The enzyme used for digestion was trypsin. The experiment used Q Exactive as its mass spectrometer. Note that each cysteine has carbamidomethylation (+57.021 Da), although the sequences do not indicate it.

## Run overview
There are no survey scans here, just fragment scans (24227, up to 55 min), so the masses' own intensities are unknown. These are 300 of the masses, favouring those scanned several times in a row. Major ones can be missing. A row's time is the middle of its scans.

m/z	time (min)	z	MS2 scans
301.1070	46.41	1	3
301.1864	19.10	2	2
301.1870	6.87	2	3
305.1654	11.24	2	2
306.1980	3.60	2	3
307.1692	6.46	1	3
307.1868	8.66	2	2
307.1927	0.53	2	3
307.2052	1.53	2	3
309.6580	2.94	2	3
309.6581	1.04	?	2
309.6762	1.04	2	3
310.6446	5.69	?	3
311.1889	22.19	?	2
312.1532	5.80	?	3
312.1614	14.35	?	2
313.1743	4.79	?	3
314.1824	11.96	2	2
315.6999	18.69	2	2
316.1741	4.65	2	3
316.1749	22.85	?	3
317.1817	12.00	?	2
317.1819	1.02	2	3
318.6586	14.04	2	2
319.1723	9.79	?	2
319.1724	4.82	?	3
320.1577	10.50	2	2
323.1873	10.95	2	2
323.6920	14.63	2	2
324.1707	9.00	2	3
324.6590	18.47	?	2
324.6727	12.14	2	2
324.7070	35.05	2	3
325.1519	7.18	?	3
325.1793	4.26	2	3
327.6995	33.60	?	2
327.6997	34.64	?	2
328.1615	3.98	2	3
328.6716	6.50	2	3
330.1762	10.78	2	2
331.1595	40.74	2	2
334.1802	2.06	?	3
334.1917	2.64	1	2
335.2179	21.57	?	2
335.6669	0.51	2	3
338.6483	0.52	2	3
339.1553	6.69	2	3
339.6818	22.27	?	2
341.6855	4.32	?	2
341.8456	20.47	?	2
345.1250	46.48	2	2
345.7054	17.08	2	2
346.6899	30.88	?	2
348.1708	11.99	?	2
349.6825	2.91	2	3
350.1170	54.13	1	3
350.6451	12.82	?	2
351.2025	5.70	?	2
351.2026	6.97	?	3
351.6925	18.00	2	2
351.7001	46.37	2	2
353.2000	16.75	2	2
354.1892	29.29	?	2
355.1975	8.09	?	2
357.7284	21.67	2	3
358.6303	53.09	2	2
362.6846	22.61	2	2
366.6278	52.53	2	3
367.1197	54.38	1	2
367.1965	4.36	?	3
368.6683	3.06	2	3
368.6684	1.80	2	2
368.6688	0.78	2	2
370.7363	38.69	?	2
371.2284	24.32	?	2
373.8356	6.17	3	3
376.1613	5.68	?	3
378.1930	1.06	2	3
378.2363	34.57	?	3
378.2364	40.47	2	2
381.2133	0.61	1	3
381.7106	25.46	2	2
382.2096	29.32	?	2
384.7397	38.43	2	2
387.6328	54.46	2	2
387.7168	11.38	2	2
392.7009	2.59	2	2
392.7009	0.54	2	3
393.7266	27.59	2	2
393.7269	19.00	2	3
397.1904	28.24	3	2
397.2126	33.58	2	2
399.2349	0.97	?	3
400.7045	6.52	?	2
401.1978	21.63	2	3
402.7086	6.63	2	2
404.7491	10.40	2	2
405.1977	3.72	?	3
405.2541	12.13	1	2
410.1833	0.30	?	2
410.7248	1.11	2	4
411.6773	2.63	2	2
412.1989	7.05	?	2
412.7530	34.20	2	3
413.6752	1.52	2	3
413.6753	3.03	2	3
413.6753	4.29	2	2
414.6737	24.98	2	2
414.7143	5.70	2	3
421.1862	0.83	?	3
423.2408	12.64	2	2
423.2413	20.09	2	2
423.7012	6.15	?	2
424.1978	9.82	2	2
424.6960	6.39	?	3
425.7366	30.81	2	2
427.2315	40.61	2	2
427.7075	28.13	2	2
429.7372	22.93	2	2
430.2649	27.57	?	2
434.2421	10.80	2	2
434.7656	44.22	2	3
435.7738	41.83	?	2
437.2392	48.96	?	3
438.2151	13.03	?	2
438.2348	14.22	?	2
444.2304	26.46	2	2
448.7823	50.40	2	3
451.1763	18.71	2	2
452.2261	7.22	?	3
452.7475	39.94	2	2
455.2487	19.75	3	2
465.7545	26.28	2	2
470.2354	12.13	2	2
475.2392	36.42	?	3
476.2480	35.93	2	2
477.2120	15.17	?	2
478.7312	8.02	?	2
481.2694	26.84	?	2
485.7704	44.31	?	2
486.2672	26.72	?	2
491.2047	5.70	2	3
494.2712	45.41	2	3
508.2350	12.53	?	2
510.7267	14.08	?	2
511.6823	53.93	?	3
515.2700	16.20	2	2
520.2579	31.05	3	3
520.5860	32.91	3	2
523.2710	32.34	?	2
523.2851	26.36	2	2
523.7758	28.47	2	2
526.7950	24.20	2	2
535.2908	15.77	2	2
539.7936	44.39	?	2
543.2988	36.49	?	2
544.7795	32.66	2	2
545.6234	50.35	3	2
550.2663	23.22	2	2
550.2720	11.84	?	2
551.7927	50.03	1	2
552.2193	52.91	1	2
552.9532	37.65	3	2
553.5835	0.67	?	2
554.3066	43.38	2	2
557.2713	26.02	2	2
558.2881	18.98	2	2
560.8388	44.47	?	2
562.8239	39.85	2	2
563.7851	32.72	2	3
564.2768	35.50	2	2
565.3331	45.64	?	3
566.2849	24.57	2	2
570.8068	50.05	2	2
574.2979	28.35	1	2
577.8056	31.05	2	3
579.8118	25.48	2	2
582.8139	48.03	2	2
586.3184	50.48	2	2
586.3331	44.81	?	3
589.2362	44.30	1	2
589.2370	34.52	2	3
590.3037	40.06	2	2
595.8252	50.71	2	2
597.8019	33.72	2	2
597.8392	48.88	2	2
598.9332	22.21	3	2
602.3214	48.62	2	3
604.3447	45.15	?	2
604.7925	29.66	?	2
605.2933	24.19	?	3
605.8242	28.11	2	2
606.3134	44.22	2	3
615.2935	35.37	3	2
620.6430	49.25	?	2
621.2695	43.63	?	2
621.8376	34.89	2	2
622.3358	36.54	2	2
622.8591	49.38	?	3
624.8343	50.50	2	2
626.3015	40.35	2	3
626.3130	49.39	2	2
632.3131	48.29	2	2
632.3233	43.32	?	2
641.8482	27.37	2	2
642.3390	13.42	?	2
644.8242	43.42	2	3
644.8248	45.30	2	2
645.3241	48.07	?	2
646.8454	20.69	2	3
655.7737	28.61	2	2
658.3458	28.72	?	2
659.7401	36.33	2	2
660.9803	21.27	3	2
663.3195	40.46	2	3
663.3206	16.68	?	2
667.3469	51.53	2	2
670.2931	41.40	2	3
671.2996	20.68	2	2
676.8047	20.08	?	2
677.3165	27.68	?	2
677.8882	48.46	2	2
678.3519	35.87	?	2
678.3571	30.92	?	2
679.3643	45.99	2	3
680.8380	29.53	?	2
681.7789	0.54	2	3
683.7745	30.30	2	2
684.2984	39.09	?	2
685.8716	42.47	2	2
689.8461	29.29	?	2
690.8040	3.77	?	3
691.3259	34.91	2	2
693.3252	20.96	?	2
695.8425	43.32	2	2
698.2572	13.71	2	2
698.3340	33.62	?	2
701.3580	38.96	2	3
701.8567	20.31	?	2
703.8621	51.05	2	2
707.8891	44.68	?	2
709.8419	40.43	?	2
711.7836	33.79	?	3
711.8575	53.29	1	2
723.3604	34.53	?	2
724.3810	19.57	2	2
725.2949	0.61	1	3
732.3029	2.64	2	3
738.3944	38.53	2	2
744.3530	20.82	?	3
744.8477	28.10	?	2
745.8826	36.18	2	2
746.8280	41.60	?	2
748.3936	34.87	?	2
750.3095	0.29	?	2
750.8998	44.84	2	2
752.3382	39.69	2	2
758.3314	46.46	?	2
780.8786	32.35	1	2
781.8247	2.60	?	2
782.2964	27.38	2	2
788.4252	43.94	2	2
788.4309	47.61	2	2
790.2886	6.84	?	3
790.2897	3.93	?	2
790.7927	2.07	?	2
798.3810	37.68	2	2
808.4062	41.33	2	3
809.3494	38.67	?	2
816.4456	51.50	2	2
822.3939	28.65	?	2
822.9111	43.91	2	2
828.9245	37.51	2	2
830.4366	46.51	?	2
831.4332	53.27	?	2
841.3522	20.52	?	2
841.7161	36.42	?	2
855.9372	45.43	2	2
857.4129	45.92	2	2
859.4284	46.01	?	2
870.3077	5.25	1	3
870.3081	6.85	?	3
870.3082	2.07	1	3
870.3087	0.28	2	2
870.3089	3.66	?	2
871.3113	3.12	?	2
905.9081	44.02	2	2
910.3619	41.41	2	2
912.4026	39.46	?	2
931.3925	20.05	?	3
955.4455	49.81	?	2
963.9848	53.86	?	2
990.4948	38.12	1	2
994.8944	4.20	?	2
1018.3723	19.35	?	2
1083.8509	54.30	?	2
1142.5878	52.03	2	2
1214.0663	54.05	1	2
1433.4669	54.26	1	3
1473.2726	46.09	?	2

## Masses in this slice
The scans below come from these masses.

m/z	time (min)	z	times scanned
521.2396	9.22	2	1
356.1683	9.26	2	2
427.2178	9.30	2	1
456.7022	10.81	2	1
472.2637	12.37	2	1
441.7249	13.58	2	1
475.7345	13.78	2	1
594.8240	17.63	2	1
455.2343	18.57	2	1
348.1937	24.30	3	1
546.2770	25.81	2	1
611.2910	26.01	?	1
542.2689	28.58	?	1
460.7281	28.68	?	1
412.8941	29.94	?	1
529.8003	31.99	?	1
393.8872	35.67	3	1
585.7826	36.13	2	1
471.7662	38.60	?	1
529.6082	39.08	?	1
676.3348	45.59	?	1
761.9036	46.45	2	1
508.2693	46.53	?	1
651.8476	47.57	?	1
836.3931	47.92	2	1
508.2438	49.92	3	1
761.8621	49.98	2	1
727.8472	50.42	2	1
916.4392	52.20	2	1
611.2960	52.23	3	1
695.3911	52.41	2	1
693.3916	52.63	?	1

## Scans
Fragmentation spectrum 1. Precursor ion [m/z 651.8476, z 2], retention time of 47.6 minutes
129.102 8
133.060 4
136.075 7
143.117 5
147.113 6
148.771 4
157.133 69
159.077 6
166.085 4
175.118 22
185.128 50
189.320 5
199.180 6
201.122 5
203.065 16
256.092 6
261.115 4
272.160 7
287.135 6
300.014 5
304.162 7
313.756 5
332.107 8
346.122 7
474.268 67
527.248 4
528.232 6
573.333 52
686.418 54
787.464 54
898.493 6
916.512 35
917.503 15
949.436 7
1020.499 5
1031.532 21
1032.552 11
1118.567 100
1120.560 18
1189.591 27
Sequences that fit:
- LASDETLVGLER: 99%
Interpreted peaks:
129.102 8 unknown
133.060 4 unknown
136.075 7 unknown
143.117 5 unknown
147.113 6 unknown
148.771 4 unknown
157.133 69 a2
159.077 6 internal-AS
166.085 4 unknown
175.118 22 y1
185.128 50 b2
189.320 5 unknown
199.180 6 unknown
201.122 5 unknown
203.065 16 internal-SD
256.092 6 unknown
261.115 4 unknown
272.160 7 b3
287.135 6 y2-NH3
300.014 5 unknown
304.162 7 y2
313.756 5 unknown
332.107 8 internal-SDE
346.122 7 internal-DET
474.268 67 y4
527.248 4 unknown
528.232 6 unknown
573.333 52 y5
686.418 54 y6
787.464 54 y7
898.493 6 y8-H2O
916.512 35 y8
917.503 15 unknown
949.436 7 unknown
1020.499 5 unknown
1031.532 21 y9
1032.552 11 unknown
1118.567 100 y10
1120.560 18 unknown
1189.591 27 y11

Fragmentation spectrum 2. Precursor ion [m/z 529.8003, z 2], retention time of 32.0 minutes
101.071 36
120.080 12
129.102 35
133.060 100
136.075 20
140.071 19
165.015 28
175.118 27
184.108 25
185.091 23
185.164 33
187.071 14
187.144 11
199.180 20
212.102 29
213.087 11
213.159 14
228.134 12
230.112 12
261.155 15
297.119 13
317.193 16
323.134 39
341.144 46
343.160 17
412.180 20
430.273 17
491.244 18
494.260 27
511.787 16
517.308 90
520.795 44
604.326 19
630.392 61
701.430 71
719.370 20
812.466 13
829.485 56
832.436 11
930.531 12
Sequences that fit:
- QTQALSLAAR: 99%
Interpreted peaks:
101.071 36 a1
120.080 12 unknown
129.102 35 unknown
133.060 100 unknown
136.075 20 unknown
140.071 19 unknown
165.015 28 unknown
175.118 27 y1
184.108 25 unknown
185.091 23 unknown
185.164 33 unknown
187.071 14 unknown
187.144 11 unknown
199.180 20 unknown
212.102 29 b2-H2O
213.087 11 b2-NH3
213.159 14 unknown
228.134 12 unknown
230.112 12 b2
261.155 15 unknown
297.119 13 unknown
317.193 16 y3
323.134 39 unknown
341.144 46 b3-NH3
343.160 17 unknown
412.180 20 b4-NH3
430.273 17 y4
491.244 18 unknown
494.260 27 unknown
511.787 16 unknown
517.308 90 y5
520.795 44 prec-H2O²⁺
604.326 19 unknown
630.392 61 y6
701.430 71 y7
719.370 20 unknown
812.466 13 y8-NH3
829.485 56 y8
832.436 11 unknown
930.531 12 y9

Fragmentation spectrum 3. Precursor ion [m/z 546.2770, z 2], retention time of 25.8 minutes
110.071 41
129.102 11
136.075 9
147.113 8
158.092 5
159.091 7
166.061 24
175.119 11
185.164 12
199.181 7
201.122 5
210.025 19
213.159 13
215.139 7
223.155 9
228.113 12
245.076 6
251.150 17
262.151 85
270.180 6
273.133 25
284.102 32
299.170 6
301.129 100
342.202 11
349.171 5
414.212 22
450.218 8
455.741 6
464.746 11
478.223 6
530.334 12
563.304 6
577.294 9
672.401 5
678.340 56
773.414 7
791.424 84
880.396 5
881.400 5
Sequences that fit:
- YHLTVTDSR: 99%
Interpreted peaks:
110.071 41 imm. H
129.102 11 unknown
136.075 9 imm. Y
147.113 8 unknown
158.092 5 y1-NH3
159.091 7 unknown
166.061 24 unknown
175.119 11 y1
185.164 12 unknown
199.181 7 unknown
201.122 5 internal-TV
210.025 19 unknown
213.159 13 unknown
215.139 7 internal-LT
223.155 9 internal-HL-CO
228.113 12 unknown
245.076 6 unknown
251.150 17 internal-HL
262.151 85 y2
270.180 6 unknown
273.133 25 a2
284.102 32 unknown
299.170 6 unknown
301.129 100 b2
342.202 11 unknown
349.171 5 unknown
414.212 22 b3
450.218 8 b8-H2O²⁺
455.741 6 y8-H2O²⁺
464.746 11 y8²⁺
478.223 6 y4
530.334 12 unknown
563.304 6 unknown
577.294 9 y5
672.401 5 unknown
678.340 56 y6
773.414 7 y7-H2O
791.424 84 y7
880.396 5 unknown
881.400 5 unknown

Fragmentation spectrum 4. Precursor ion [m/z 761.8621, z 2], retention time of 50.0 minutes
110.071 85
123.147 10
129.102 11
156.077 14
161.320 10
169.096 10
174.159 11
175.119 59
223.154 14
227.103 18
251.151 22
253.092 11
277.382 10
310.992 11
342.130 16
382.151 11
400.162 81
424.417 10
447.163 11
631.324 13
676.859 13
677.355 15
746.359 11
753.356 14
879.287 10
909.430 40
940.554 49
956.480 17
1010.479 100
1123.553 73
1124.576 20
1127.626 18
Sequences that fit:
- FDHLTYDEVLDR: 90%
Interpreted peaks:
110.071 85 imm. H
123.147 10 unknown
129.102 11 unknown
156.077 14 unknown
161.320 10 unknown
169.096 10 unknown
174.159 11 unknown
175.119 59 y1
223.154 14 internal-HL-CO
227.103 18 unknown
251.151 22 internal-HL
253.092 11 internal-DH
277.382 10 unknown
310.992 11 unknown
342.130 16 unknown
382.151 11 b3-H2O
400.162 81 b3
424.417 10 unknown
447.163 11 unknown
631.324 13 unknown
676.859 13 unknown
677.355 15 unknown
746.359 11 y6
753.356 14 prec-NH3²⁺
879.287 10 unknown
909.430 40 y7
940.554 49 unknown
956.480 17 unknown
1010.479 100 y8
1123.553 73 y9
1124.576 20 unknown
1127.626 18 unknown

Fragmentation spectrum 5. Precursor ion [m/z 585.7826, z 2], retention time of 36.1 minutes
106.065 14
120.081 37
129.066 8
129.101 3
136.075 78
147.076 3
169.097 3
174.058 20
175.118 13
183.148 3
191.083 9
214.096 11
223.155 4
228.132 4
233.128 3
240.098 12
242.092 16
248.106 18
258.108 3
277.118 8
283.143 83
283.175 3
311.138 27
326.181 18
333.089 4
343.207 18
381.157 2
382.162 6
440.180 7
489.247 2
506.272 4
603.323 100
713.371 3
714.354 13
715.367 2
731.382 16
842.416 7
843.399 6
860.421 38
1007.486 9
Sequences that fit:
- YFEQPYPAR: 99%
Interpreted peaks:
106.065 14 unknown
120.081 37 imm. F
129.066 8 unknown
129.101 3 unknown
136.075 78 imm. Y
147.076 3 unknown
169.097 3 internal-PA
174.058 20 unknown
175.118 13 y1
183.148 3 unknown
191.083 9 unknown
214.096 11 unknown
223.155 4 unknown
228.132 4 unknown
233.128 3 unknown
240.098 12 internal-EQ-H2O
242.092 16 unknown
248.106 18 unknown
258.108 3 internal-EQ
277.118 8 internal-FE
283.143 83 a2
283.175 3 unknown
311.138 27 b2
326.181 18 y3-NH3
333.089 4 unknown
343.207 18 y3
381.157 2 unknown
382.162 6 unknown
440.180 7 b3
489.247 2 y4-NH3
506.272 4 y4
603.323 100 y5
713.371 3 unknown
714.354 13 y6-NH3
715.367 2 unknown
731.382 16 y6
842.416 7 y7-H2O
843.399 6 y7-NH3
860.421 38 y7
1007.486 9 y8

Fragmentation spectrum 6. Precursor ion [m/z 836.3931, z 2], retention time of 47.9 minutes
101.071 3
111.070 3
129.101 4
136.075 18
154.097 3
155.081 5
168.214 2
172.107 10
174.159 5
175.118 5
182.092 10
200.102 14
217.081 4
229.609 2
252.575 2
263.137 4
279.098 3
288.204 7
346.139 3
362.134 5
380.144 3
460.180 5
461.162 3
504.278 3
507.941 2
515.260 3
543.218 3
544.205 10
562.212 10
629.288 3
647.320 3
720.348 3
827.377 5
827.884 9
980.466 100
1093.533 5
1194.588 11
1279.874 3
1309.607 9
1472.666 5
Sequences that fit:
- QAYDTLPYSESEIR: 99%
Interpreted peaks:
101.071 3 a1
111.070 3 unknown
129.101 4 unknown
136.075 18 imm. Y
154.097 3 unknown
155.081 5 unknown
168.214 2 unknown
172.107 10 a2
174.159 5 unknown
175.118 5 y1
182.092 10 b2-H2O
200.102 14 b2
217.081 4 internal-DT
229.609 2 unknown
252.575 2 unknown
263.137 4 unknown
279.098 3 internal-YD
288.204 7 y2
346.139 3 b3-NH3
362.134 5 internal-YDT-H2O
380.144 3 internal-YDT
460.180 5 b4-H2O
461.162 3 b4-NH3
504.278 3 y4
507.941 2 unknown
515.260 3 unknown
543.218 3 unknown
544.205 10 unknown
562.212 10 b5-NH3
629.288 3 unknown
647.320 3 unknown
720.348 3 y6
827.377 5 prec-H2O²⁺
827.884 9 prec-NH3²⁺
980.466 100 y8
1093.533 5 y9
1194.588 11 y10
1279.874 3 unknown
1309.607 9 y11
1472.666 5 y12

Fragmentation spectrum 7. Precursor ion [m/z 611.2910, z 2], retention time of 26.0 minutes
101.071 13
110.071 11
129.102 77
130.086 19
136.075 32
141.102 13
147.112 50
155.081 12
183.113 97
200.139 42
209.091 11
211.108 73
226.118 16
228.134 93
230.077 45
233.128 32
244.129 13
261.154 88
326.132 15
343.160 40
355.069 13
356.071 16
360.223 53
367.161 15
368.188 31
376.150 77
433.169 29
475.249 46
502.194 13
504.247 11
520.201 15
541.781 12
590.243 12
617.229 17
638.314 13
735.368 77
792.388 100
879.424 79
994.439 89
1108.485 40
Sequences that fit:
- LNDSGPYDVNK: 99%
Interpreted peaks:
101.071 13 unknown
110.071 11 unknown
129.102 77 y1-H2O
130.086 19 y1-NH3
136.075 32 imm. Y
141.102 13 unknown
147.112 50 y1
155.081 12 internal-GP
183.113 97 unknown
200.139 42 a2
209.091 11 unknown
211.108 73 b2-NH3
226.118 16 unknown
228.134 93 b2
230.077 45 internal-ND
233.128 32 unknown
244.129 13 y2-NH3
261.154 88 y2
326.132 15 b3-NH3
343.160 40 b3
355.069 13 unknown
356.071 16 unknown
360.223 53 y3
367.161 15 unknown
368.188 31 y6²⁺
376.150 77 internal-PYD
433.169 29 internal-GPYD
475.249 46 y4
502.194 13 unknown
504.247 11 unknown
520.201 15 unknown
541.781 12 unknown
590.243 12 unknown
617.229 17 unknown
638.314 13 y5
735.368 77 y6
792.388 100 y7
879.424 79 y8
994.439 89 y9
1108.485 40 y10

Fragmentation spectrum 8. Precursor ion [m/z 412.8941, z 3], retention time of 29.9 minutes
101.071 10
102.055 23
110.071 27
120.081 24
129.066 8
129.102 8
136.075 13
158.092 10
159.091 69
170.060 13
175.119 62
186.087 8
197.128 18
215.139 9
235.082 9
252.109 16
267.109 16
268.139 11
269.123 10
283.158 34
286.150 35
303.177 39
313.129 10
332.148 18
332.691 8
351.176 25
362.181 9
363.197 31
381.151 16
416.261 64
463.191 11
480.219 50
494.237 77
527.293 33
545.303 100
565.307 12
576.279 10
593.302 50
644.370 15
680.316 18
Sequences that fit:
- VNHELVEIQR: 99%
Interpreted peaks:
101.071 10 imm. Q
102.055 23 imm. E
110.071 27 imm. H
120.081 24 unknown
129.066 8 unknown
129.102 8 unknown
136.075 13 unknown
158.092 10 y1-NH3
159.091 69 unknown
170.060 13 unknown
175.119 62 y1
186.087 8 unknown
197.128 18 unknown
215.139 9 unknown
235.082 9 unknown
252.109 16 internal-NH
267.109 16 internal-HE
268.139 11 unknown
269.123 10 unknown
283.158 34 unknown
286.150 35 y2-NH3
303.177 39 y2
313.129 10 unknown
332.148 18 unknown
332.691 8 unknown
351.176 25 b3
362.181 9 unknown
363.197 31 unknown
381.151 16 internal-NHE
416.261 64 y3
463.191 11 b4-NH3
480.219 50 b4
494.237 77 internal-NHEL
527.293 33 y4-H2O
545.303 100 y4
565.307 12 a5
576.279 10 b5-NH3
593.302 50 b5
644.370 15 y5
680.316 18 unknown

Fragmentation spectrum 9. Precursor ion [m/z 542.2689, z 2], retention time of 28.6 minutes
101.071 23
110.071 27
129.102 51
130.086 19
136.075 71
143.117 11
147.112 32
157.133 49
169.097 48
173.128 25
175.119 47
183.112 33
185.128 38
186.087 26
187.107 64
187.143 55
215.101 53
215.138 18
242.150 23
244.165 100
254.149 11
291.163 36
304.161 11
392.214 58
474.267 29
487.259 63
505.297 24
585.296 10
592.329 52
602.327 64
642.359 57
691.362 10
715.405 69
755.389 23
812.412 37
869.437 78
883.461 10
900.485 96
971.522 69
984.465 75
Sequences that fit:
- VDGGYSLTGSK: 99%
Interpreted peaks:
101.071 23 unknown
110.071 27 unknown
129.102 51 y1-H2O
130.086 19 y1-NH3
136.075 71 imm. Y
143.117 11 unknown
147.112 32 y1
157.133 49 unknown
169.097 48 unknown
173.128 25 unknown
175.119 47 unknown
183.112 33 unknown
185.128 38 unknown
186.087 26 unknown
187.107 64 a2
187.143 55 unknown
215.101 53 b2
215.138 18 unknown
242.150 23 unknown
244.165 100 unknown
254.149 11 unknown
291.163 36 y3
304.161 11 unknown
392.214 58 y4
474.267 29 unknown
487.259 63 unknown
505.297 24 y5
585.296 10 unknown
592.329 52 y6
602.327 64 unknown
642.359 57 unknown
691.362 10 unknown
715.405 69 unknown
755.389 23 y7
812.412 37 y8
869.437 78 y9
883.461 10 unknown
900.485 96 unknown
971.522 69 unknown
984.465 75 y10

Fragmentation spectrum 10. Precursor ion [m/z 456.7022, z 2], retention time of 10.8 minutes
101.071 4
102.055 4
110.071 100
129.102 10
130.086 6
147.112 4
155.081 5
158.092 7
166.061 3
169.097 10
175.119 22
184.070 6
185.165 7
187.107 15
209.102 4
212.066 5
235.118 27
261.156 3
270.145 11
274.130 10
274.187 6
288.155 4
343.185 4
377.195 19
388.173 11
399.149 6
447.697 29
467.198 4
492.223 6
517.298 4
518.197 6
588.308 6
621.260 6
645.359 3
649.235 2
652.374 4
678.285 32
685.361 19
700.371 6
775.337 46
Sequences that fit:
- HPGEDMAR: 99%
Interpreted peaks:
101.071 4 unknown
102.055 4 imm. E
110.071 100 imm. H
129.102 10 unknown
130.086 6 unknown
147.112 4 unknown
155.081 5 internal-PG
158.092 7 y1-NH3
166.061 3 unknown
169.097 10 unknown
175.119 22 y1
184.070 6 unknown
185.165 7 unknown
187.107 15 unknown
209.102 4 unknown
212.066 5 unknown
235.118 27 b2
261.156 3 unknown
270.145 11 unknown
274.130 10 b3-H2O
274.187 6 unknown
288.155 4 unknown
343.185 4 unknown
377.195 19 y3
388.173 11 y7²⁺
399.149 6 internal-PGED
447.697 29 prec-H2O²⁺
467.198 4 unknown
492.223 6 y4
517.298 4 unknown
518.197 6 b5-H2O
588.308 6 unknown
621.260 6 y5
645.359 3 unknown
649.235 2 b6-H2O
652.374 4 unknown
678.285 32 y6
685.361 19 unknown
700.371 6 unknown
775.337 46 y7

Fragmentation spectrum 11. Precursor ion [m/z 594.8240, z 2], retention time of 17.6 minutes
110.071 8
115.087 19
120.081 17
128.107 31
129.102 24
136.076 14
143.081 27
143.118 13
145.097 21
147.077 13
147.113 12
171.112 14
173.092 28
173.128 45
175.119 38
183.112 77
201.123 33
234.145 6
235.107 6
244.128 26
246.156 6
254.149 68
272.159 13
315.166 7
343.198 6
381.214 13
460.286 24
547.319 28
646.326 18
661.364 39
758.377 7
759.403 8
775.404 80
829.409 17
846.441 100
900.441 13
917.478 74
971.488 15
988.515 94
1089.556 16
Sequences that fit:
- VTAAANNSTLAR: 90%
Interpreted peaks:
110.071 8 unknown
115.087 19 internal-AA-CO
120.081 17 unknown
128.107 31 unknown
129.102 24 unknown
136.076 14 unknown
143.081 27 internal-AA
143.118 13 unknown
145.097 21 internal-TA-CO
147.077 13 unknown
147.113 12 unknown
171.112 14 unknown
173.092 28 internal-TA
173.128 45 a2
175.119 38 y1
183.112 77 b2-H2O
201.123 33 b2
234.145 6 unknown
235.107 6 unknown
244.128 26 internal-TAA
246.156 6 y2
254.149 68 b3-H2O
272.159 13 b3
315.166 7 internal-TAAA
343.198 6 b4
381.214 13 unknown
460.286 24 y4
547.319 28 y5
646.326 18 unknown
661.364 39 y6
758.377 7 y7-NH3
759.403 8 unknown
775.404 80 y7
829.409 17 y8-NH3
846.441 100 y8
900.441 13 y9-NH3
917.478 74 y9
971.488 15 y10-NH3
988.515 94 y10
1089.556 16 y11

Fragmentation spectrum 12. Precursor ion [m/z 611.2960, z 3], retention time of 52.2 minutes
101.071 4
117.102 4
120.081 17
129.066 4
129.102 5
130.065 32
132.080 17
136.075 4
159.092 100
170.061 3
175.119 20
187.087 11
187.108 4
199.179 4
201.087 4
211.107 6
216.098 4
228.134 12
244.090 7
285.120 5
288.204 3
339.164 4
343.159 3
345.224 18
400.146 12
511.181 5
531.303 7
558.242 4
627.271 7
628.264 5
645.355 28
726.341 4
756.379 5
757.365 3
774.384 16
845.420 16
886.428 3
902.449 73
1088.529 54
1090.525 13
Sequences that fit:
- VQDTNSVWGAENWGLR: 99%
Interpreted peaks:
101.071 4 imm. Q
117.102 4 unknown
120.081 17 unknown
129.066 4 internal-GA
129.102 5 unknown
130.065 32 unknown
132.080 17 unknown
136.075 4 unknown
159.092 100 imm. W
170.061 3 unknown
175.119 20 y1
187.087 11 unknown
187.108 4 internal-SV
199.179 4 unknown
201.087 4 internal-AE
211.107 6 b2-NH3
216.098 4 internal-TN
228.134 12 b2
244.090 7 unknown
285.120 5 unknown
288.204 3 y2
339.164 4 unknown
343.159 3 b3
345.224 18 y3
400.146 12 unknown
511.181 5 unknown
531.303 7 y4
558.242 4 b5
627.271 7 b6-H2O
628.264 5 b6-NH3
645.355 28 y5
726.341 4 b7-H2O
756.379 5 y6-H2O
757.365 3 y6-NH3
774.384 16 y6
845.420 16 y7
886.428 3 unknown
902.449 73 y8
1088.529 54 y9
1090.525 13 unknown

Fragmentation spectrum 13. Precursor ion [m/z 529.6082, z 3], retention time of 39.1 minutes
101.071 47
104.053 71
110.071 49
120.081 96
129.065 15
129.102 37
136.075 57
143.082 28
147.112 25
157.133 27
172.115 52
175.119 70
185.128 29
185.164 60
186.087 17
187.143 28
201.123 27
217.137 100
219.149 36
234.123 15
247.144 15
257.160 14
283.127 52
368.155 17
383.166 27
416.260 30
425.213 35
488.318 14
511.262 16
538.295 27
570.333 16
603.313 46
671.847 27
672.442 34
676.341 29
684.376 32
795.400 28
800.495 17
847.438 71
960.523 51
Sequences that fit:
- MLSTGHLYNGPAAVR: 99%
Interpreted peaks:
101.071 47 unknown
104.053 71 imm. M
110.071 49 imm. H
120.081 96 unknown
129.065 15 unknown
129.102 37 unknown
136.075 57 imm. Y
143.082 28 unknown
147.112 25 unknown
157.133 27 unknown
172.115 52 unknown
175.119 70 y1
185.128 29 unknown
185.164 60 unknown
186.087 17 unknown
187.143 28 unknown
201.123 27 unknown
217.137 100 a2
219.149 36 unknown
234.123 15 unknown
247.144 15 unknown
257.160 14 y5²⁺
283.127 52 unknown
368.155 17 unknown
383.166 27 internal-STGH
416.260 30 y4
425.213 35 unknown
488.318 14 unknown
511.262 16 unknown
538.295 27 unknown
570.333 16 y6
603.313 46 unknown
671.847 27 y13²⁺
672.442 34 unknown
676.341 29 unknown
684.376 32 y7
795.400 28 unknown
800.495 17 unknown
847.438 71 y8
960.523 51 y9

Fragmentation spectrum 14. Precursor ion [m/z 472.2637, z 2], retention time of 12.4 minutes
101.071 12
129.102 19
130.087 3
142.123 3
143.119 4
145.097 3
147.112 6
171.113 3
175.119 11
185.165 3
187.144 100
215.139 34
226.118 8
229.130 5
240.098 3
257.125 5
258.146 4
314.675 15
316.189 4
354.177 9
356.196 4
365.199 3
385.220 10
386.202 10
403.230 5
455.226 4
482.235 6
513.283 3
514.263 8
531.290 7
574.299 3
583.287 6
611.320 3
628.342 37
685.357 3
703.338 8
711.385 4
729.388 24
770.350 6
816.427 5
Sequences that fit:
- TLTPQQQK: 99%
Interpreted peaks:
101.071 12 imm. Q
129.102 19 y1-H2O
130.087 3 y1-NH3
142.123 3 unknown
143.119 4 unknown
145.097 3 unknown
147.112 6 y1
171.113 3 unknown
175.119 11 unknown
185.165 3 unknown
187.144 100 a2
215.139 34 b2
226.118 8 internal-PQ
229.130 5 internal-QQ-CO
240.098 3 unknown
257.125 5 internal-QQ
258.146 4 y2-NH3
314.675 15 y5²⁺
316.189 4 b3
354.177 9 internal-PQQ
356.196 4 y6-H2O²⁺
365.199 3 y6²⁺
385.220 10 y3-H2O
386.202 10 y3-NH3
403.230 5 y3
455.226 4 internal-TPQQ
482.235 6 internal-PQQQ
513.283 3 unknown
514.263 8 y4-NH3
531.290 7 y4
574.299 3 unknown
583.287 6 unknown
611.320 3 y5-NH3
628.342 37 y5
685.357 3 unknown
703.338 8 unknown
711.385 4 y6-H2O
729.388 24 y6
770.350 6 unknown
816.427 5 unknown

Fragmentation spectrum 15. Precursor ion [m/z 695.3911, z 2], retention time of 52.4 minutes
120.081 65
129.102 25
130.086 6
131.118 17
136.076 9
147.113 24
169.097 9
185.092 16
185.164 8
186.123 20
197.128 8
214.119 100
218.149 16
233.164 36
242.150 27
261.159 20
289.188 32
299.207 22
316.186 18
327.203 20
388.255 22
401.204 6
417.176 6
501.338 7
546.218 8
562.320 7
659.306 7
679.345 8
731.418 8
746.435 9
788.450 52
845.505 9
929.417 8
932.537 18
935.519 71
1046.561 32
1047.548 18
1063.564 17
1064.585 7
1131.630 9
Sequences that fit:
- GGVLQFGTELVAAK: 99%
Interpreted peaks:
120.081 65 imm. F
129.102 25 y1-H2O
130.086 6 y1-NH3
131.118 17 unknown
136.076 9 unknown
147.113 24 y1
169.097 9 unknown
185.092 16 unknown
185.164 8 unknown
186.123 20 a3
197.128 8 unknown
214.119 100 b3
218.149 16 y2
233.164 36 unknown
242.150 27 internal-LQ
261.159 20 unknown
289.188 32 y3
299.207 22 a4
316.186 18 unknown
327.203 20 b4
388.255 22 y4
401.204 6 internal-GTEL
417.176 6 unknown
501.338 7 y5
546.218 8 unknown
562.320 7 unknown
659.306 7 unknown
679.345 8 unknown
731.418 8 unknown
746.435 9 unknown
788.450 52 y8
845.505 9 unknown
929.417 8 unknown
932.537 18 unknown
935.519 71 y9
1046.561 32 y10-NH3
1047.548 18 unknown
1063.564 17 unknown
1064.585 7 unknown
1131.630 9 unknown

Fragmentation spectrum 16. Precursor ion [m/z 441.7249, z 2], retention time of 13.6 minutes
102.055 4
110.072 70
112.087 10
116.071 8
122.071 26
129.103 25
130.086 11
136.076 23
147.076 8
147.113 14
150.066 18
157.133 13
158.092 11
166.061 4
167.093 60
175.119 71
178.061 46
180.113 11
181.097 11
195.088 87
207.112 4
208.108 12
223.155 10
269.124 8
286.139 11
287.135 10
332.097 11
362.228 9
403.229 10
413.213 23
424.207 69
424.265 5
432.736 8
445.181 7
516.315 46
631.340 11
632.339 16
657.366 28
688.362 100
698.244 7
Sequences that fit:
- GHGDLVER: 99%
Interpreted peaks:
102.055 4 imm. E
110.072 70 imm. H
112.087 10 imm. R-NH3
116.071 8 unknown
122.071 26 unknown
129.103 25 unknown
130.086 11 unknown
136.076 23 unknown
147.076 8 unknown
147.113 14 unknown
150.066 18 unknown
157.133 13 unknown
158.092 11 y1-NH3
166.061 4 unknown
167.093 60 a2
175.119 71 y1
178.061 46 unknown
180.113 11 unknown
181.097 11 unknown
195.088 87 b2
207.112 4 unknown
208.108 12 unknown
223.155 10 unknown
269.124 8 unknown
286.139 11 internal-GDL
287.135 10 y2-NH3
332.097 11 unknown
362.228 9 unknown
403.229 10 y3
413.213 23 y7²⁺
424.207 69 unknown
424.265 5 unknown
432.736 8 unknown
445.181 7 unknown
516.315 46 y4
631.340 11 y5
632.339 16 unknown
657.366 28 unknown
688.362 100 y6
698.244 7 unknown

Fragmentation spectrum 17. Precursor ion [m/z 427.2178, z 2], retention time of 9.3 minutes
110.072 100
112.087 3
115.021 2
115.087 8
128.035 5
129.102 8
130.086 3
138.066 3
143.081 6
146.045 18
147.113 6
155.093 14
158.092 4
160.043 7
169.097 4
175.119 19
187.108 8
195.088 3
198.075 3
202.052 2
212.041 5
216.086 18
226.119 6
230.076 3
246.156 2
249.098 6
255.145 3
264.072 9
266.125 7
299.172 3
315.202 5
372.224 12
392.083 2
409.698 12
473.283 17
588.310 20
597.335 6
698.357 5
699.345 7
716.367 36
Sequences that fit:
- HQDNLAR: 99%
Interpreted peaks:
110.072 100 imm. H
112.087 3 imm. R-NH3
115.021 2 unknown
115.087 8 unknown
128.035 5 unknown
129.102 8 unknown
130.086 3 unknown
138.066 3 unknown
143.081 6 unknown
146.045 18 unknown
147.113 6 unknown
155.093 14 unknown
158.092 4 y1-NH3
160.043 7 unknown
169.097 4 unknown
175.119 19 y1
187.108 8 unknown
195.088 3 unknown
198.075 3 unknown
202.052 2 unknown
212.041 5 unknown
216.086 18 unknown
226.119 6 unknown
230.076 3 internal-DN
246.156 2 y2
249.098 6 b2-NH3
255.145 3 unknown
264.072 9 unknown
266.125 7 b2
299.172 3 internal-NLA
315.202 5 unknown
372.224 12 unknown
392.083 2 unknown
409.698 12 unknown
473.283 17 y4
588.310 20 y5
597.335 6 unknown
698.357 5 y6-H2O
699.345 7 y6-NH3
716.367 36 y6

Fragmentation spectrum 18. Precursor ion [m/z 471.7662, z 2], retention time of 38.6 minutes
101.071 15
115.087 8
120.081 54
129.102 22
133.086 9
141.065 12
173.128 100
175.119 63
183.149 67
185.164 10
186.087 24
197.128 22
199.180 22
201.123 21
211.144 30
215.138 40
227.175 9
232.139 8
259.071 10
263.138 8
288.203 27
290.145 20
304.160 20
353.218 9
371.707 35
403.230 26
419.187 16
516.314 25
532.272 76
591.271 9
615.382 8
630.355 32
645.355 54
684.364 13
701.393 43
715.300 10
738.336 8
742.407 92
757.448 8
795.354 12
Sequences that fit:
- TVPLIEDR: 95%
Interpreted peaks:
101.071 15 unknown
115.087 8 unknown
120.081 54 unknown
129.102 22 unknown
133.086 9 unknown
141.065 12 unknown
173.128 100 a2
175.119 63 y1
183.149 67 internal-PL-CO
185.164 10 unknown
186.087 24 unknown
197.128 22 internal-VP
199.180 22 internal-LI-CO
201.123 21 b2
211.144 30 internal-PL
215.138 40 unknown
227.175 9 internal-LI
232.139 8 unknown
259.071 10 unknown
263.138 8 unknown
288.203 27 unknown
290.145 20 y2
304.160 20 unknown
353.218 9 unknown
371.707 35 y6²⁺
403.230 26 unknown
419.187 16 y3
516.314 25 unknown
532.272 76 y4
591.271 9 unknown
615.382 8 unknown
630.355 32 unknown
645.355 54 y5
684.364 13 unknown
701.393 43 unknown
715.300 10 unknown
738.336 8 unknown
742.407 92 y6
757.448 8 unknown
795.354 12 unknown

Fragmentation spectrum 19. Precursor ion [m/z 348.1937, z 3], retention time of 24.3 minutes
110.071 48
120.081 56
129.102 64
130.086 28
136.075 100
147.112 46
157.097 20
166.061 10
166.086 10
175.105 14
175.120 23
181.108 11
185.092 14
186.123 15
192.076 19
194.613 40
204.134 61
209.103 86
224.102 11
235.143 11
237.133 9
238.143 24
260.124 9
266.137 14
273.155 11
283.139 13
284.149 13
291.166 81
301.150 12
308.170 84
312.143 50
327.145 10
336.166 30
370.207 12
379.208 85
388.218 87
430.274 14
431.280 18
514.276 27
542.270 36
Sequences that fit:
- AHVAYIPSGK: 99%
Interpreted peaks:
110.071 48 imm. H
120.081 56 unknown
129.102 64 y1-H2O
130.086 28 y1-NH3
136.075 100 imm. Y
147.112 46 y1
157.097 20 internal-PS-CO
166.061 10 unknown
166.086 10 unknown
175.105 14 unknown
175.120 23 unknown
181.108 11 a2
185.092 14 internal-PS
186.123 15 y2-H2O
192.076 19 unknown
194.613 40 y4²⁺
204.134 61 y2
209.103 86 b2
224.102 11 unknown
235.143 11 unknown
237.133 9 internal-HV
238.143 24 unknown
260.124 9 unknown
266.137 14 unknown
273.155 11 y3-H2O
283.139 13 unknown
284.149 13 unknown
291.166 81 y3
301.150 12 unknown
308.170 84 b3
312.143 50 unknown
327.145 10 unknown
336.166 30 unknown
370.207 12 y4-H2O
379.208 85 b4
388.218 87 y4
430.274 14 unknown
431.280 18 unknown
514.276 27 a5
542.270 36 b5

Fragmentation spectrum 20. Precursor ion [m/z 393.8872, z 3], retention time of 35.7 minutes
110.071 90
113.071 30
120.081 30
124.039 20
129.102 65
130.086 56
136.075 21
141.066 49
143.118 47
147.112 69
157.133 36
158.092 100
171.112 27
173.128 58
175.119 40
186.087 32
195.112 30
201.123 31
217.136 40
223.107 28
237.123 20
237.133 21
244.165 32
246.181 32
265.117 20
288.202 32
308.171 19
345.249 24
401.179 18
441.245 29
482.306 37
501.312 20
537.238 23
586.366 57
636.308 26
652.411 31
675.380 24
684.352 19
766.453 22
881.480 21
Sequences that fit:
- NALDNGLHVVK: 99%
Interpreted peaks:
110.071 90 imm. H
113.071 30 unknown
120.081 30 unknown
124.039 20 unknown
129.102 65 y1-H2O
130.086 56 y1-NH3
136.075 21 unknown
141.066 49 unknown
143.118 47 internal-GL-CO
147.112 69 y1
157.133 36 unknown
158.092 100 a2
171.112 27 internal-GL
173.128 58 y3²⁺
175.119 40 unknown
186.087 32 b2
195.112 30 unknown
201.123 31 unknown
217.136 40 unknown
223.107 28 unknown
237.123 20 unknown
237.133 21 internal-HV
244.165 32 unknown
246.181 32 y2
265.117 20 unknown
288.202 32 unknown
308.171 19 internal-GLH
345.249 24 y3
401.179 18 unknown
441.245 29 y8²⁺
482.306 37 y4
501.312 20 unknown
537.238 23 unknown
586.366 57 unknown
636.308 26 unknown
652.411 31 y6
675.380 24 unknown
684.352 19 unknown
766.453 22 y7
881.480 21 y8

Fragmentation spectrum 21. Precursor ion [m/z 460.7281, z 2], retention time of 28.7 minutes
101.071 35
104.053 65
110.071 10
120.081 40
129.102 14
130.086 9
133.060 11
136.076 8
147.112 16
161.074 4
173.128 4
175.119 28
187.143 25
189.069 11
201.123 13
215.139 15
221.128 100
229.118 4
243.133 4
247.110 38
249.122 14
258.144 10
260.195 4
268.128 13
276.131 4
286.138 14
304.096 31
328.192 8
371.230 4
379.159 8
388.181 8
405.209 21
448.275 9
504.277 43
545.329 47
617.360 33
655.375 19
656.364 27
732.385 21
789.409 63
Sequences that fit:
- MGDIVTER: 99%
Interpreted peaks:
101.071 35 unknown
104.053 65 imm. M
110.071 10 unknown
120.081 40 unknown
129.102 14 unknown
130.086 9 unknown
133.060 11 unknown
136.076 8 unknown
147.112 16 unknown
161.074 4 a2
173.128 4 unknown
175.119 28 y1
187.143 25 unknown
189.069 11 b2
201.123 13 unknown
215.139 15 unknown
221.128 100 unknown
229.118 4 unknown
243.133 4 unknown
247.110 38 unknown
249.122 14 unknown
258.144 10 unknown
260.195 4 unknown
268.128 13 unknown
276.131 4 unknown
286.138 14 internal-GDI
304.096 31 b3
328.192 8 unknown
371.230 4 unknown
379.159 8 unknown
388.181 8 y3-NH3
405.209 21 y3
448.275 9 unknown
504.277 43 y4
545.329 47 unknown
617.360 33 y5
655.375 19 unknown
656.364 27 unknown
732.385 21 y6
789.409 63 y7

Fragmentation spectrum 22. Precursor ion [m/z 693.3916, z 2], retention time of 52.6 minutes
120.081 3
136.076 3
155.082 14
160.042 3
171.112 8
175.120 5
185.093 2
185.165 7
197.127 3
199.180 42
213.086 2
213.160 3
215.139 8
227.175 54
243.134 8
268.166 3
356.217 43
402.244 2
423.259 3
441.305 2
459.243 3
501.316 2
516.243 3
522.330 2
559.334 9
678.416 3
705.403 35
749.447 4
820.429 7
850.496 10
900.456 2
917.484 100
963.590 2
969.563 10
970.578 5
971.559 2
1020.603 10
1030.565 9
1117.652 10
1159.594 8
Sequences that fit:
- LLEIPDGFVVQR: 99%
Interpreted peaks:
120.081 3 imm. F
136.076 3 unknown
155.082 14 unknown
160.042 3 unknown
171.112 8 unknown
175.120 5 y1
185.093 2 internal-PD-CO
185.165 7 unknown
197.127 3 unknown
199.180 42 a2
213.086 2 internal-PD
213.160 3 unknown
215.139 8 internal-LE-CO
227.175 54 b2
243.134 8 internal-LE
268.166 3 unknown
356.217 43 b3
402.244 2 y3
423.259 3 unknown
441.305 2 unknown
459.243 3 y8²⁺
501.316 2 y4
516.243 3 internal-PDGFV
522.330 2 unknown
559.334 9 unknown
678.416 3 unknown
705.403 35 y6
749.447 4 unknown
820.429 7 y7
850.496 10 unknown
900.456 2 y8-NH3
917.484 100 y8
963.590 2 unknown
969.563 10 unknown
970.578 5 unknown
971.559 2 unknown
1020.603 10 unknown
1030.565 9 y9
1117.652 10 unknown
1159.594 8 unknown

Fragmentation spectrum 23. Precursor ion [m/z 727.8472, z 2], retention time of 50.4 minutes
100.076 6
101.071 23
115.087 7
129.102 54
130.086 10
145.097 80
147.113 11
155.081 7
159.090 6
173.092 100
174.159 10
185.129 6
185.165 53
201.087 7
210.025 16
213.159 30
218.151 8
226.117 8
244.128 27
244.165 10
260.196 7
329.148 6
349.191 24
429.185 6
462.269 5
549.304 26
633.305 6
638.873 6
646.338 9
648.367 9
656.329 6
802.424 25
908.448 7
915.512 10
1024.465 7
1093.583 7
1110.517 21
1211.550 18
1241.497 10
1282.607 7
Sequences that fit:
- TAATSDEMVSLMAK: 99%
Interpreted peaks:
100.076 6 unknown
101.071 23 unknown
115.087 7 unknown
129.102 54 y1-H2O
130.086 10 y1-NH3
145.097 80 a2
147.113 11 y1
155.081 7 b2-H2O
159.090 6 unknown
173.092 100 b2
174.159 10 unknown
185.129 6 unknown
185.165 53 unknown
201.087 7 unknown
210.025 16 unknown
213.159 30 unknown
218.151 8 y2
226.117 8 b3-H2O
244.128 27 b3
244.165 10 unknown
260.196 7 unknown
329.148 6 unknown
349.191 24 y3
429.185 6 unknown
462.269 5 y4
549.304 26 y5
633.305 6 unknown
638.873 6 unknown
646.338 9 unknown
648.367 9 y6
656.329 6 unknown
802.424 25 unknown
908.448 7 y8
915.512 10 unknown
1024.465 7 unknown
1093.583 7 unknown
1110.517 21 y10
1211.550 18 y11
1241.497 10 unknown
1282.607 7 y12

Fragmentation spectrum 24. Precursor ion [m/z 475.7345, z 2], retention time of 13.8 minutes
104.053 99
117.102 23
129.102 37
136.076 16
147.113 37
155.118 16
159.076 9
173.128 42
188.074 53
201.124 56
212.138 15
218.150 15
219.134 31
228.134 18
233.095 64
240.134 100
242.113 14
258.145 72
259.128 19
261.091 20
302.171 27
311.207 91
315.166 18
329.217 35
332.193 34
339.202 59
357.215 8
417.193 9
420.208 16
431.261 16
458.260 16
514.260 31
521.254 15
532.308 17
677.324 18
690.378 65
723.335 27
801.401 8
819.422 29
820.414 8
Sequences that fit:
- VQAMTDASK: 95%
Interpreted peaks:
104.053 99 imm. M
117.102 23 unknown
129.102 37 y1-H2O
136.076 16 unknown
147.113 37 y1
155.118 16 unknown
159.076 9 unknown
173.128 42 unknown
188.074 53 unknown
201.124 56 unknown
212.138 15 unknown
218.150 15 unknown
219.134 31 unknown
228.134 18 b2
233.095 64 unknown
240.134 100 unknown
242.113 14 unknown
258.145 72 unknown
259.128 19 unknown
261.091 20 unknown
302.171 27 unknown
311.207 91 unknown
315.166 18 unknown
329.217 35 unknown
332.193 34 unknown
339.202 59 unknown
357.215 8 unknown
417.193 9 y8-H2O²⁺
420.208 16 y4
431.261 16 unknown
458.260 16 unknown
514.260 31 unknown
521.254 15 y5
532.308 17 unknown
677.324 18 unknown
690.378 65 unknown
723.335 27 y7
801.401 8 unknown
819.422 29 unknown
820.414 8 unknown

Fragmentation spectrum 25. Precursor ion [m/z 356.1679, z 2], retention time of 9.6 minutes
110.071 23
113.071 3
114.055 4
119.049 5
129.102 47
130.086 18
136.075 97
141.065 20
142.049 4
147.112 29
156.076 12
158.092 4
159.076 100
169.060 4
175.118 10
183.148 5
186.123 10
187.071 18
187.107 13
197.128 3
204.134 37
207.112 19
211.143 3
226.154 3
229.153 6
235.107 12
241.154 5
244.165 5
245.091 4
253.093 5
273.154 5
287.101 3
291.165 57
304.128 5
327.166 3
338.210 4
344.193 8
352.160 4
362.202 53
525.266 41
Sequences that fit:
- DAYASGK: 99%
Interpreted peaks:
110.071 23 unknown
113.071 3 unknown
114.055 4 unknown
119.049 5 unknown
129.102 47 y1-H2O
130.086 18 y1-NH3
136.075 97 imm. Y
141.065 20 unknown
142.049 4 unknown
147.112 29 y1
156.076 12 unknown
158.092 4 unknown
159.076 100 a2
169.060 4 b2-H2O
175.118 10 unknown
183.148 5 unknown
186.123 10 y2-H2O
187.071 18 b2
187.107 13 y2-NH3
197.128 3 unknown
204.134 37 y2
207.112 19 internal-AY-CO
211.143 3 unknown
226.154 3 unknown
229.153 6 unknown
235.107 12 internal-AY
241.154 5 unknown
244.165 5 unknown
245.091 4 unknown
253.093 5 unknown
273.154 5 y3-H2O
287.101 3 unknown
291.165 57 y3
304.128 5 unknown
327.166 3 unknown
338.210 4 unknown
344.193 8 y4-H2O
352.160 4 unknown
362.202 53 y4
525.266 41 y5

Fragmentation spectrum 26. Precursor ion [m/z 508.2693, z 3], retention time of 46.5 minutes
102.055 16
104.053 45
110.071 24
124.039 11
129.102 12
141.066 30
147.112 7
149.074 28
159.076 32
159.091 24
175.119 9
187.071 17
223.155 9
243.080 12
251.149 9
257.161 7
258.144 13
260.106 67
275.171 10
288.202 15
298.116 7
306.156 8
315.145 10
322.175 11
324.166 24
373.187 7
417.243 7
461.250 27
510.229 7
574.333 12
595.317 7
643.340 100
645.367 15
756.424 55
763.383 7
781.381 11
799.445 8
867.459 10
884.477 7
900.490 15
Sequences that fit:
- GESVHITGPAIWQK: 99%
Interpreted peaks:
102.055 16 imm. E
104.053 45 unknown
110.071 24 imm. H
124.039 11 unknown
129.102 12 y1-H2O
141.066 30 unknown
147.112 7 y1
149.074 28 unknown
159.076 32 a2
159.091 24 imm. W
175.119 9 unknown
187.071 17 b2
223.155 9 unknown
243.080 12 unknown
251.149 9 unknown
257.161 7 y2-H2O
258.144 13 y2-NH3
260.106 67 unknown
275.171 10 y2
288.202 15 unknown
298.116 7 unknown
306.156 8 internal-SVH-H2O
315.145 10 unknown
322.175 11 unknown
324.166 24 internal-SVH
373.187 7 unknown
417.243 7 unknown
461.250 27 y3
510.229 7 b5
574.333 12 y4
595.317 7 unknown
643.340 100 unknown
645.367 15 y5
756.424 55 unknown
763.383 7 unknown
781.381 11 b8
799.445 8 y7
867.459 10 unknown
884.477 7 unknown
900.490 15 y8

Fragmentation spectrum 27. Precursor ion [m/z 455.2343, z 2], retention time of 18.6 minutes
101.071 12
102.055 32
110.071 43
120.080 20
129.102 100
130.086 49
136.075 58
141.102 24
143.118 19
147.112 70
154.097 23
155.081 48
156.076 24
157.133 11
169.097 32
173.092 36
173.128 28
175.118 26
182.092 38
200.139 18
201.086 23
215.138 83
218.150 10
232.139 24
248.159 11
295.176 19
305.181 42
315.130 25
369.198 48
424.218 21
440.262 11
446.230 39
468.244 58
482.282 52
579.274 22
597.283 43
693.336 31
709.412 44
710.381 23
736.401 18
Sequences that fit: unknown

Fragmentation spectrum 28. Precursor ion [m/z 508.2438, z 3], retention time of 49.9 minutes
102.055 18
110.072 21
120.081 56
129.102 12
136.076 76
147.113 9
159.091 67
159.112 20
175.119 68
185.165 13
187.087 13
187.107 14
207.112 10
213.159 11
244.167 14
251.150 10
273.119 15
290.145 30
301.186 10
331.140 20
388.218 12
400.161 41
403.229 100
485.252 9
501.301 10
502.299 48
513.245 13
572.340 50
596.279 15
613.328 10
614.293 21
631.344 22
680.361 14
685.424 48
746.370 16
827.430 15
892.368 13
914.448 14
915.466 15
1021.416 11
The same neutral mass as scan 4, at another charge and at about the same time. Shared peaks include scan 4's b3, y1 and y6.
Sequences that fit:
- FDHLTYDEVLDR: 99%
Interpreted peaks:
102.055 18 imm. E
110.072 21 imm. H
120.081 56 imm. F
129.102 12 unknown
136.076 76 imm. Y
147.113 9 unknown
159.091 67 unknown
159.112 20 unknown
175.119 68 y1
185.165 13 internal-VL-CO
187.087 13 unknown
187.107 14 unknown
207.112 10 unknown
213.159 11 internal-VL
244.167 14 unknown
251.150 10 internal-HL
273.119 15 y2-NH3
290.145 30 y2
301.186 10 unknown
331.140 20 unknown
388.218 12 unknown
400.161 41 b3
403.229 100 y3
485.252 9 a4
501.301 10 unknown
502.299 48 y4
513.245 13 b4
572.340 50 unknown
596.279 15 b5-H2O
613.328 10 y5-H2O
614.293 21 b5
631.344 22 y5
680.361 14 unknown
685.424 48 unknown
746.370 16 y6
827.430 15 unknown
892.368 13 unknown
914.448 14 unknown
915.466 15 unknown
1021.416 11 b8

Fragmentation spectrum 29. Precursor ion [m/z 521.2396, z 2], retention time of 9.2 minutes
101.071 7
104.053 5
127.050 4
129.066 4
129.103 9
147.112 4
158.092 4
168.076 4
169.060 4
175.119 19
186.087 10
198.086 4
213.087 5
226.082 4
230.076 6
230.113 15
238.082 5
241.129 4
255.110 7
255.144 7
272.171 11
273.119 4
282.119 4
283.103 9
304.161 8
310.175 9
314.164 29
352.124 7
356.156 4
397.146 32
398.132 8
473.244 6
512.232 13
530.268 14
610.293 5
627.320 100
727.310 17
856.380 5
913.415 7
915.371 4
Sequences that fit:
- QGGGDPGSNPR: 99%
Interpreted peaks:
101.071 7 a1
104.053 5 unknown
127.050 4 unknown
129.066 4 unknown
129.103 9 unknown
147.112 4 unknown
158.092 4 a2
168.076 4 b2-H2O
169.060 4 b2-NH3
175.119 19 y1
186.087 10 b2
198.086 4 unknown
213.087 5 internal-DP
226.082 4 b3-NH3
230.076 6 internal-GGD
230.113 15 unknown
238.082 5 unknown
241.129 4 unknown
255.110 7 unknown
255.144 7 y2-NH3
272.171 11 y2
273.119 4 unknown
282.119 4 b4-H2O
283.103 9 b4-NH3
304.161 8 unknown
310.175 9 unknown
314.164 29 y6²⁺
352.124 7 unknown
356.156 4 internal-PGSN
397.146 32 b5-H2O
398.132 8 b5-NH3
473.244 6 y4
512.232 13 prec-H2O²⁺
530.268 14 y5
610.293 5 y6-NH3
627.320 100 y6
727.310 17 unknown
856.380 5 unknown
913.415 7 y10
915.371 4 unknown

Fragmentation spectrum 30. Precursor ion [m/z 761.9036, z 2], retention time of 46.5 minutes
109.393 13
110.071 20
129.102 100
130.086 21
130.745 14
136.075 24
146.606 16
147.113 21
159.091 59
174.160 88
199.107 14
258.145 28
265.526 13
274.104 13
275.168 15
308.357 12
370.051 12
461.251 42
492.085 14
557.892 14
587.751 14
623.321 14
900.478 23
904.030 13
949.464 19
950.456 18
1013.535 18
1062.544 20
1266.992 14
Same neutral mass as scan 26, at another charge and at about the same time. Recurring here: scan 26's y1, y2, y3 and y8.
Sequences that fit:
- GESVHITGPAIWQK: 90%
Interpreted peaks:
109.393 13 unknown
110.071 20 imm. H
129.102 100 y1-H2O
130.086 21 y1-NH3
130.745 14 unknown
136.075 24 unknown
146.606 16 unknown
147.113 21 y1
159.091 59 imm. W
174.160 88 unknown
199.107 14 unknown
258.145 28 y2-NH3
265.526 13 unknown
274.104 13 b3
275.168 15 y2
308.357 12 unknown
370.051 12 unknown
461.251 42 y3
492.085 14 unknown
557.892 14 unknown
587.751 14 unknown
623.321 14 b6
900.478 23 y8
904.030 13 unknown
949.464 19 b10
950.456 18 unknown
1013.535 18 unknown
1062.544 20 b11
1266.992 14 unknown

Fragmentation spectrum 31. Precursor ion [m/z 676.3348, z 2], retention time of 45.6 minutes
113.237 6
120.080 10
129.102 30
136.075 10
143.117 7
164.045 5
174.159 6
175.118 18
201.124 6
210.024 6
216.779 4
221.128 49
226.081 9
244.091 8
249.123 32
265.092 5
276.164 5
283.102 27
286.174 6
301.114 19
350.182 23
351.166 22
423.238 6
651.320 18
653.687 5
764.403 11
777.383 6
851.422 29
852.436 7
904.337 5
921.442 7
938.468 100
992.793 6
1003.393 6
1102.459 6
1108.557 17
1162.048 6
Sequences that fit:
- ENGISSLNNFTR: 99%
Interpreted peaks:
113.237 6 unknown
120.080 10 imm. F
129.102 30 unknown
136.075 10 unknown
143.117 7 unknown
164.045 5 unknown
174.159 6 unknown
175.118 18 y1
201.124 6 internal-IS
210.024 6 unknown
216.779 4 unknown
221.128 49 internal-FT-CO
226.081 9 b2-H2O
244.091 8 b2
249.123 32 internal-FT
265.092 5 unknown
276.164 5 y2
283.102 27 b3-H2O
286.174 6 unknown
301.114 19 b3
350.182 23 unknown
351.166 22 unknown
423.238 6 y3
651.320 18 y5
653.687 5 unknown
764.403 11 y6
777.383 6 unknown
851.422 29 y7
852.436 7 unknown
904.337 5 unknown
921.442 7 y8-NH3
938.468 100 y8
992.793 6 unknown
1003.393 6 unknown
1102.459 6 unknown
1108.557 17 y10
1162.048 6 unknown

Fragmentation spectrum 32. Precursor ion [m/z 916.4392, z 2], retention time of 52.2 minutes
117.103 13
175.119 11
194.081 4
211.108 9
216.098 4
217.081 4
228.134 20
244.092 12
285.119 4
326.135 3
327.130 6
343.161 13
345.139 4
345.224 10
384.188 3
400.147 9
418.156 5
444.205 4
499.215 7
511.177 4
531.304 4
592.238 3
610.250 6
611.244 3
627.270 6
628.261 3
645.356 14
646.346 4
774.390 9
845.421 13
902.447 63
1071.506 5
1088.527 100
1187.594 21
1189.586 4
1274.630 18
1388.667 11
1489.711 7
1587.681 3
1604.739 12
The same neutral mass as scan 12, at another charge and at about the same time. Recurring here: scan 12's b3, y1, y3, y4, y6, y7, y8 and y9.
Sequences that fit:
- VQDTNSVWGAENWGLR: 99%
Interpreted peaks:
117.103 13 unknown
175.119 11 y1
194.081 4 unknown
211.108 9 b2-NH3
216.098 4 internal-TN
217.081 4 internal-DT
228.134 20 b2
244.092 12 internal-QD
285.119 4 unknown
326.135 3 b3-NH3
327.130 6 internal-QDT-H2O
343.161 13 b3
345.139 4 internal-QDT
345.224 10 y3
384.188 3 unknown
400.147 9 unknown
418.156 5 internal-DTNS
444.205 4 b4
499.215 7 unknown
511.177 4 unknown
531.304 4 y4
592.238 3 unknown
610.250 6 unknown
611.244 3 unknown
627.270 6 b6-H2O
628.261 3 b6-NH3
645.356 14 unknown
646.346 4 unknown
774.390 9 y6
845.421 13 y7
902.447 63 y8
1071.506 5 y9-NH3
1088.527 100 y9
1187.594 21 y10
1189.586 4 unknown
1274.630 18 y11
1388.667 11 y12
1489.711 7 y13
1587.681 3 unknown
1604.739 12 y14

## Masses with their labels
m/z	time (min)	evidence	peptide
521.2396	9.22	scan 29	QGGGDPGSNPR
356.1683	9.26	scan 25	DAYASGK
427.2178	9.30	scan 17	HQDNLAR
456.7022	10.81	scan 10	HPGEDMAR
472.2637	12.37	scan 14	TLTPQQQK
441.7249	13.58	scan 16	GHGDLVER
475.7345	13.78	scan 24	VQAMTDASK
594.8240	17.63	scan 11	VTAAANNSTLAR
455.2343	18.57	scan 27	unassigned
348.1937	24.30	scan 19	AHVAYIPSGK
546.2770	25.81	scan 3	YHLTVTDSR
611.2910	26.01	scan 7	LNDSGPYDVNK
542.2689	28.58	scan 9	VDGGYSLTGSK
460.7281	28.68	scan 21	MGDIVTER
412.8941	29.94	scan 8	VNHELVEIQR
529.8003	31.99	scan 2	QTQALSLAAR
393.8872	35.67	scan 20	NALDNGLHVVK
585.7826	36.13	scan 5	YFEQPYPAR
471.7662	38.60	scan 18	TVPLIEDR
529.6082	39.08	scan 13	MLSTGHLYNGPAAVR
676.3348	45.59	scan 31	ENGISSLNNFTR
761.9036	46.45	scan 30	GESVHITGPAIWQK
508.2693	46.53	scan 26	GESVHITGPAIWQK
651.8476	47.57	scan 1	LASDETLVGLER
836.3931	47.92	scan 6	QAYDTLPYSESEIR
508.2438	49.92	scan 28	FDHLTYDEVLDR
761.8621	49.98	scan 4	FDHLTYDEVLDR
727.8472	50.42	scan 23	TAATSDEMVSLMAK
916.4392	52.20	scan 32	VQDTNSVWGAENWGLR
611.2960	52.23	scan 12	VQDTNSVWGAENWGLR
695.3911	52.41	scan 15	GGVLQFGTELVAAK
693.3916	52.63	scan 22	LLEIPDGFVVQR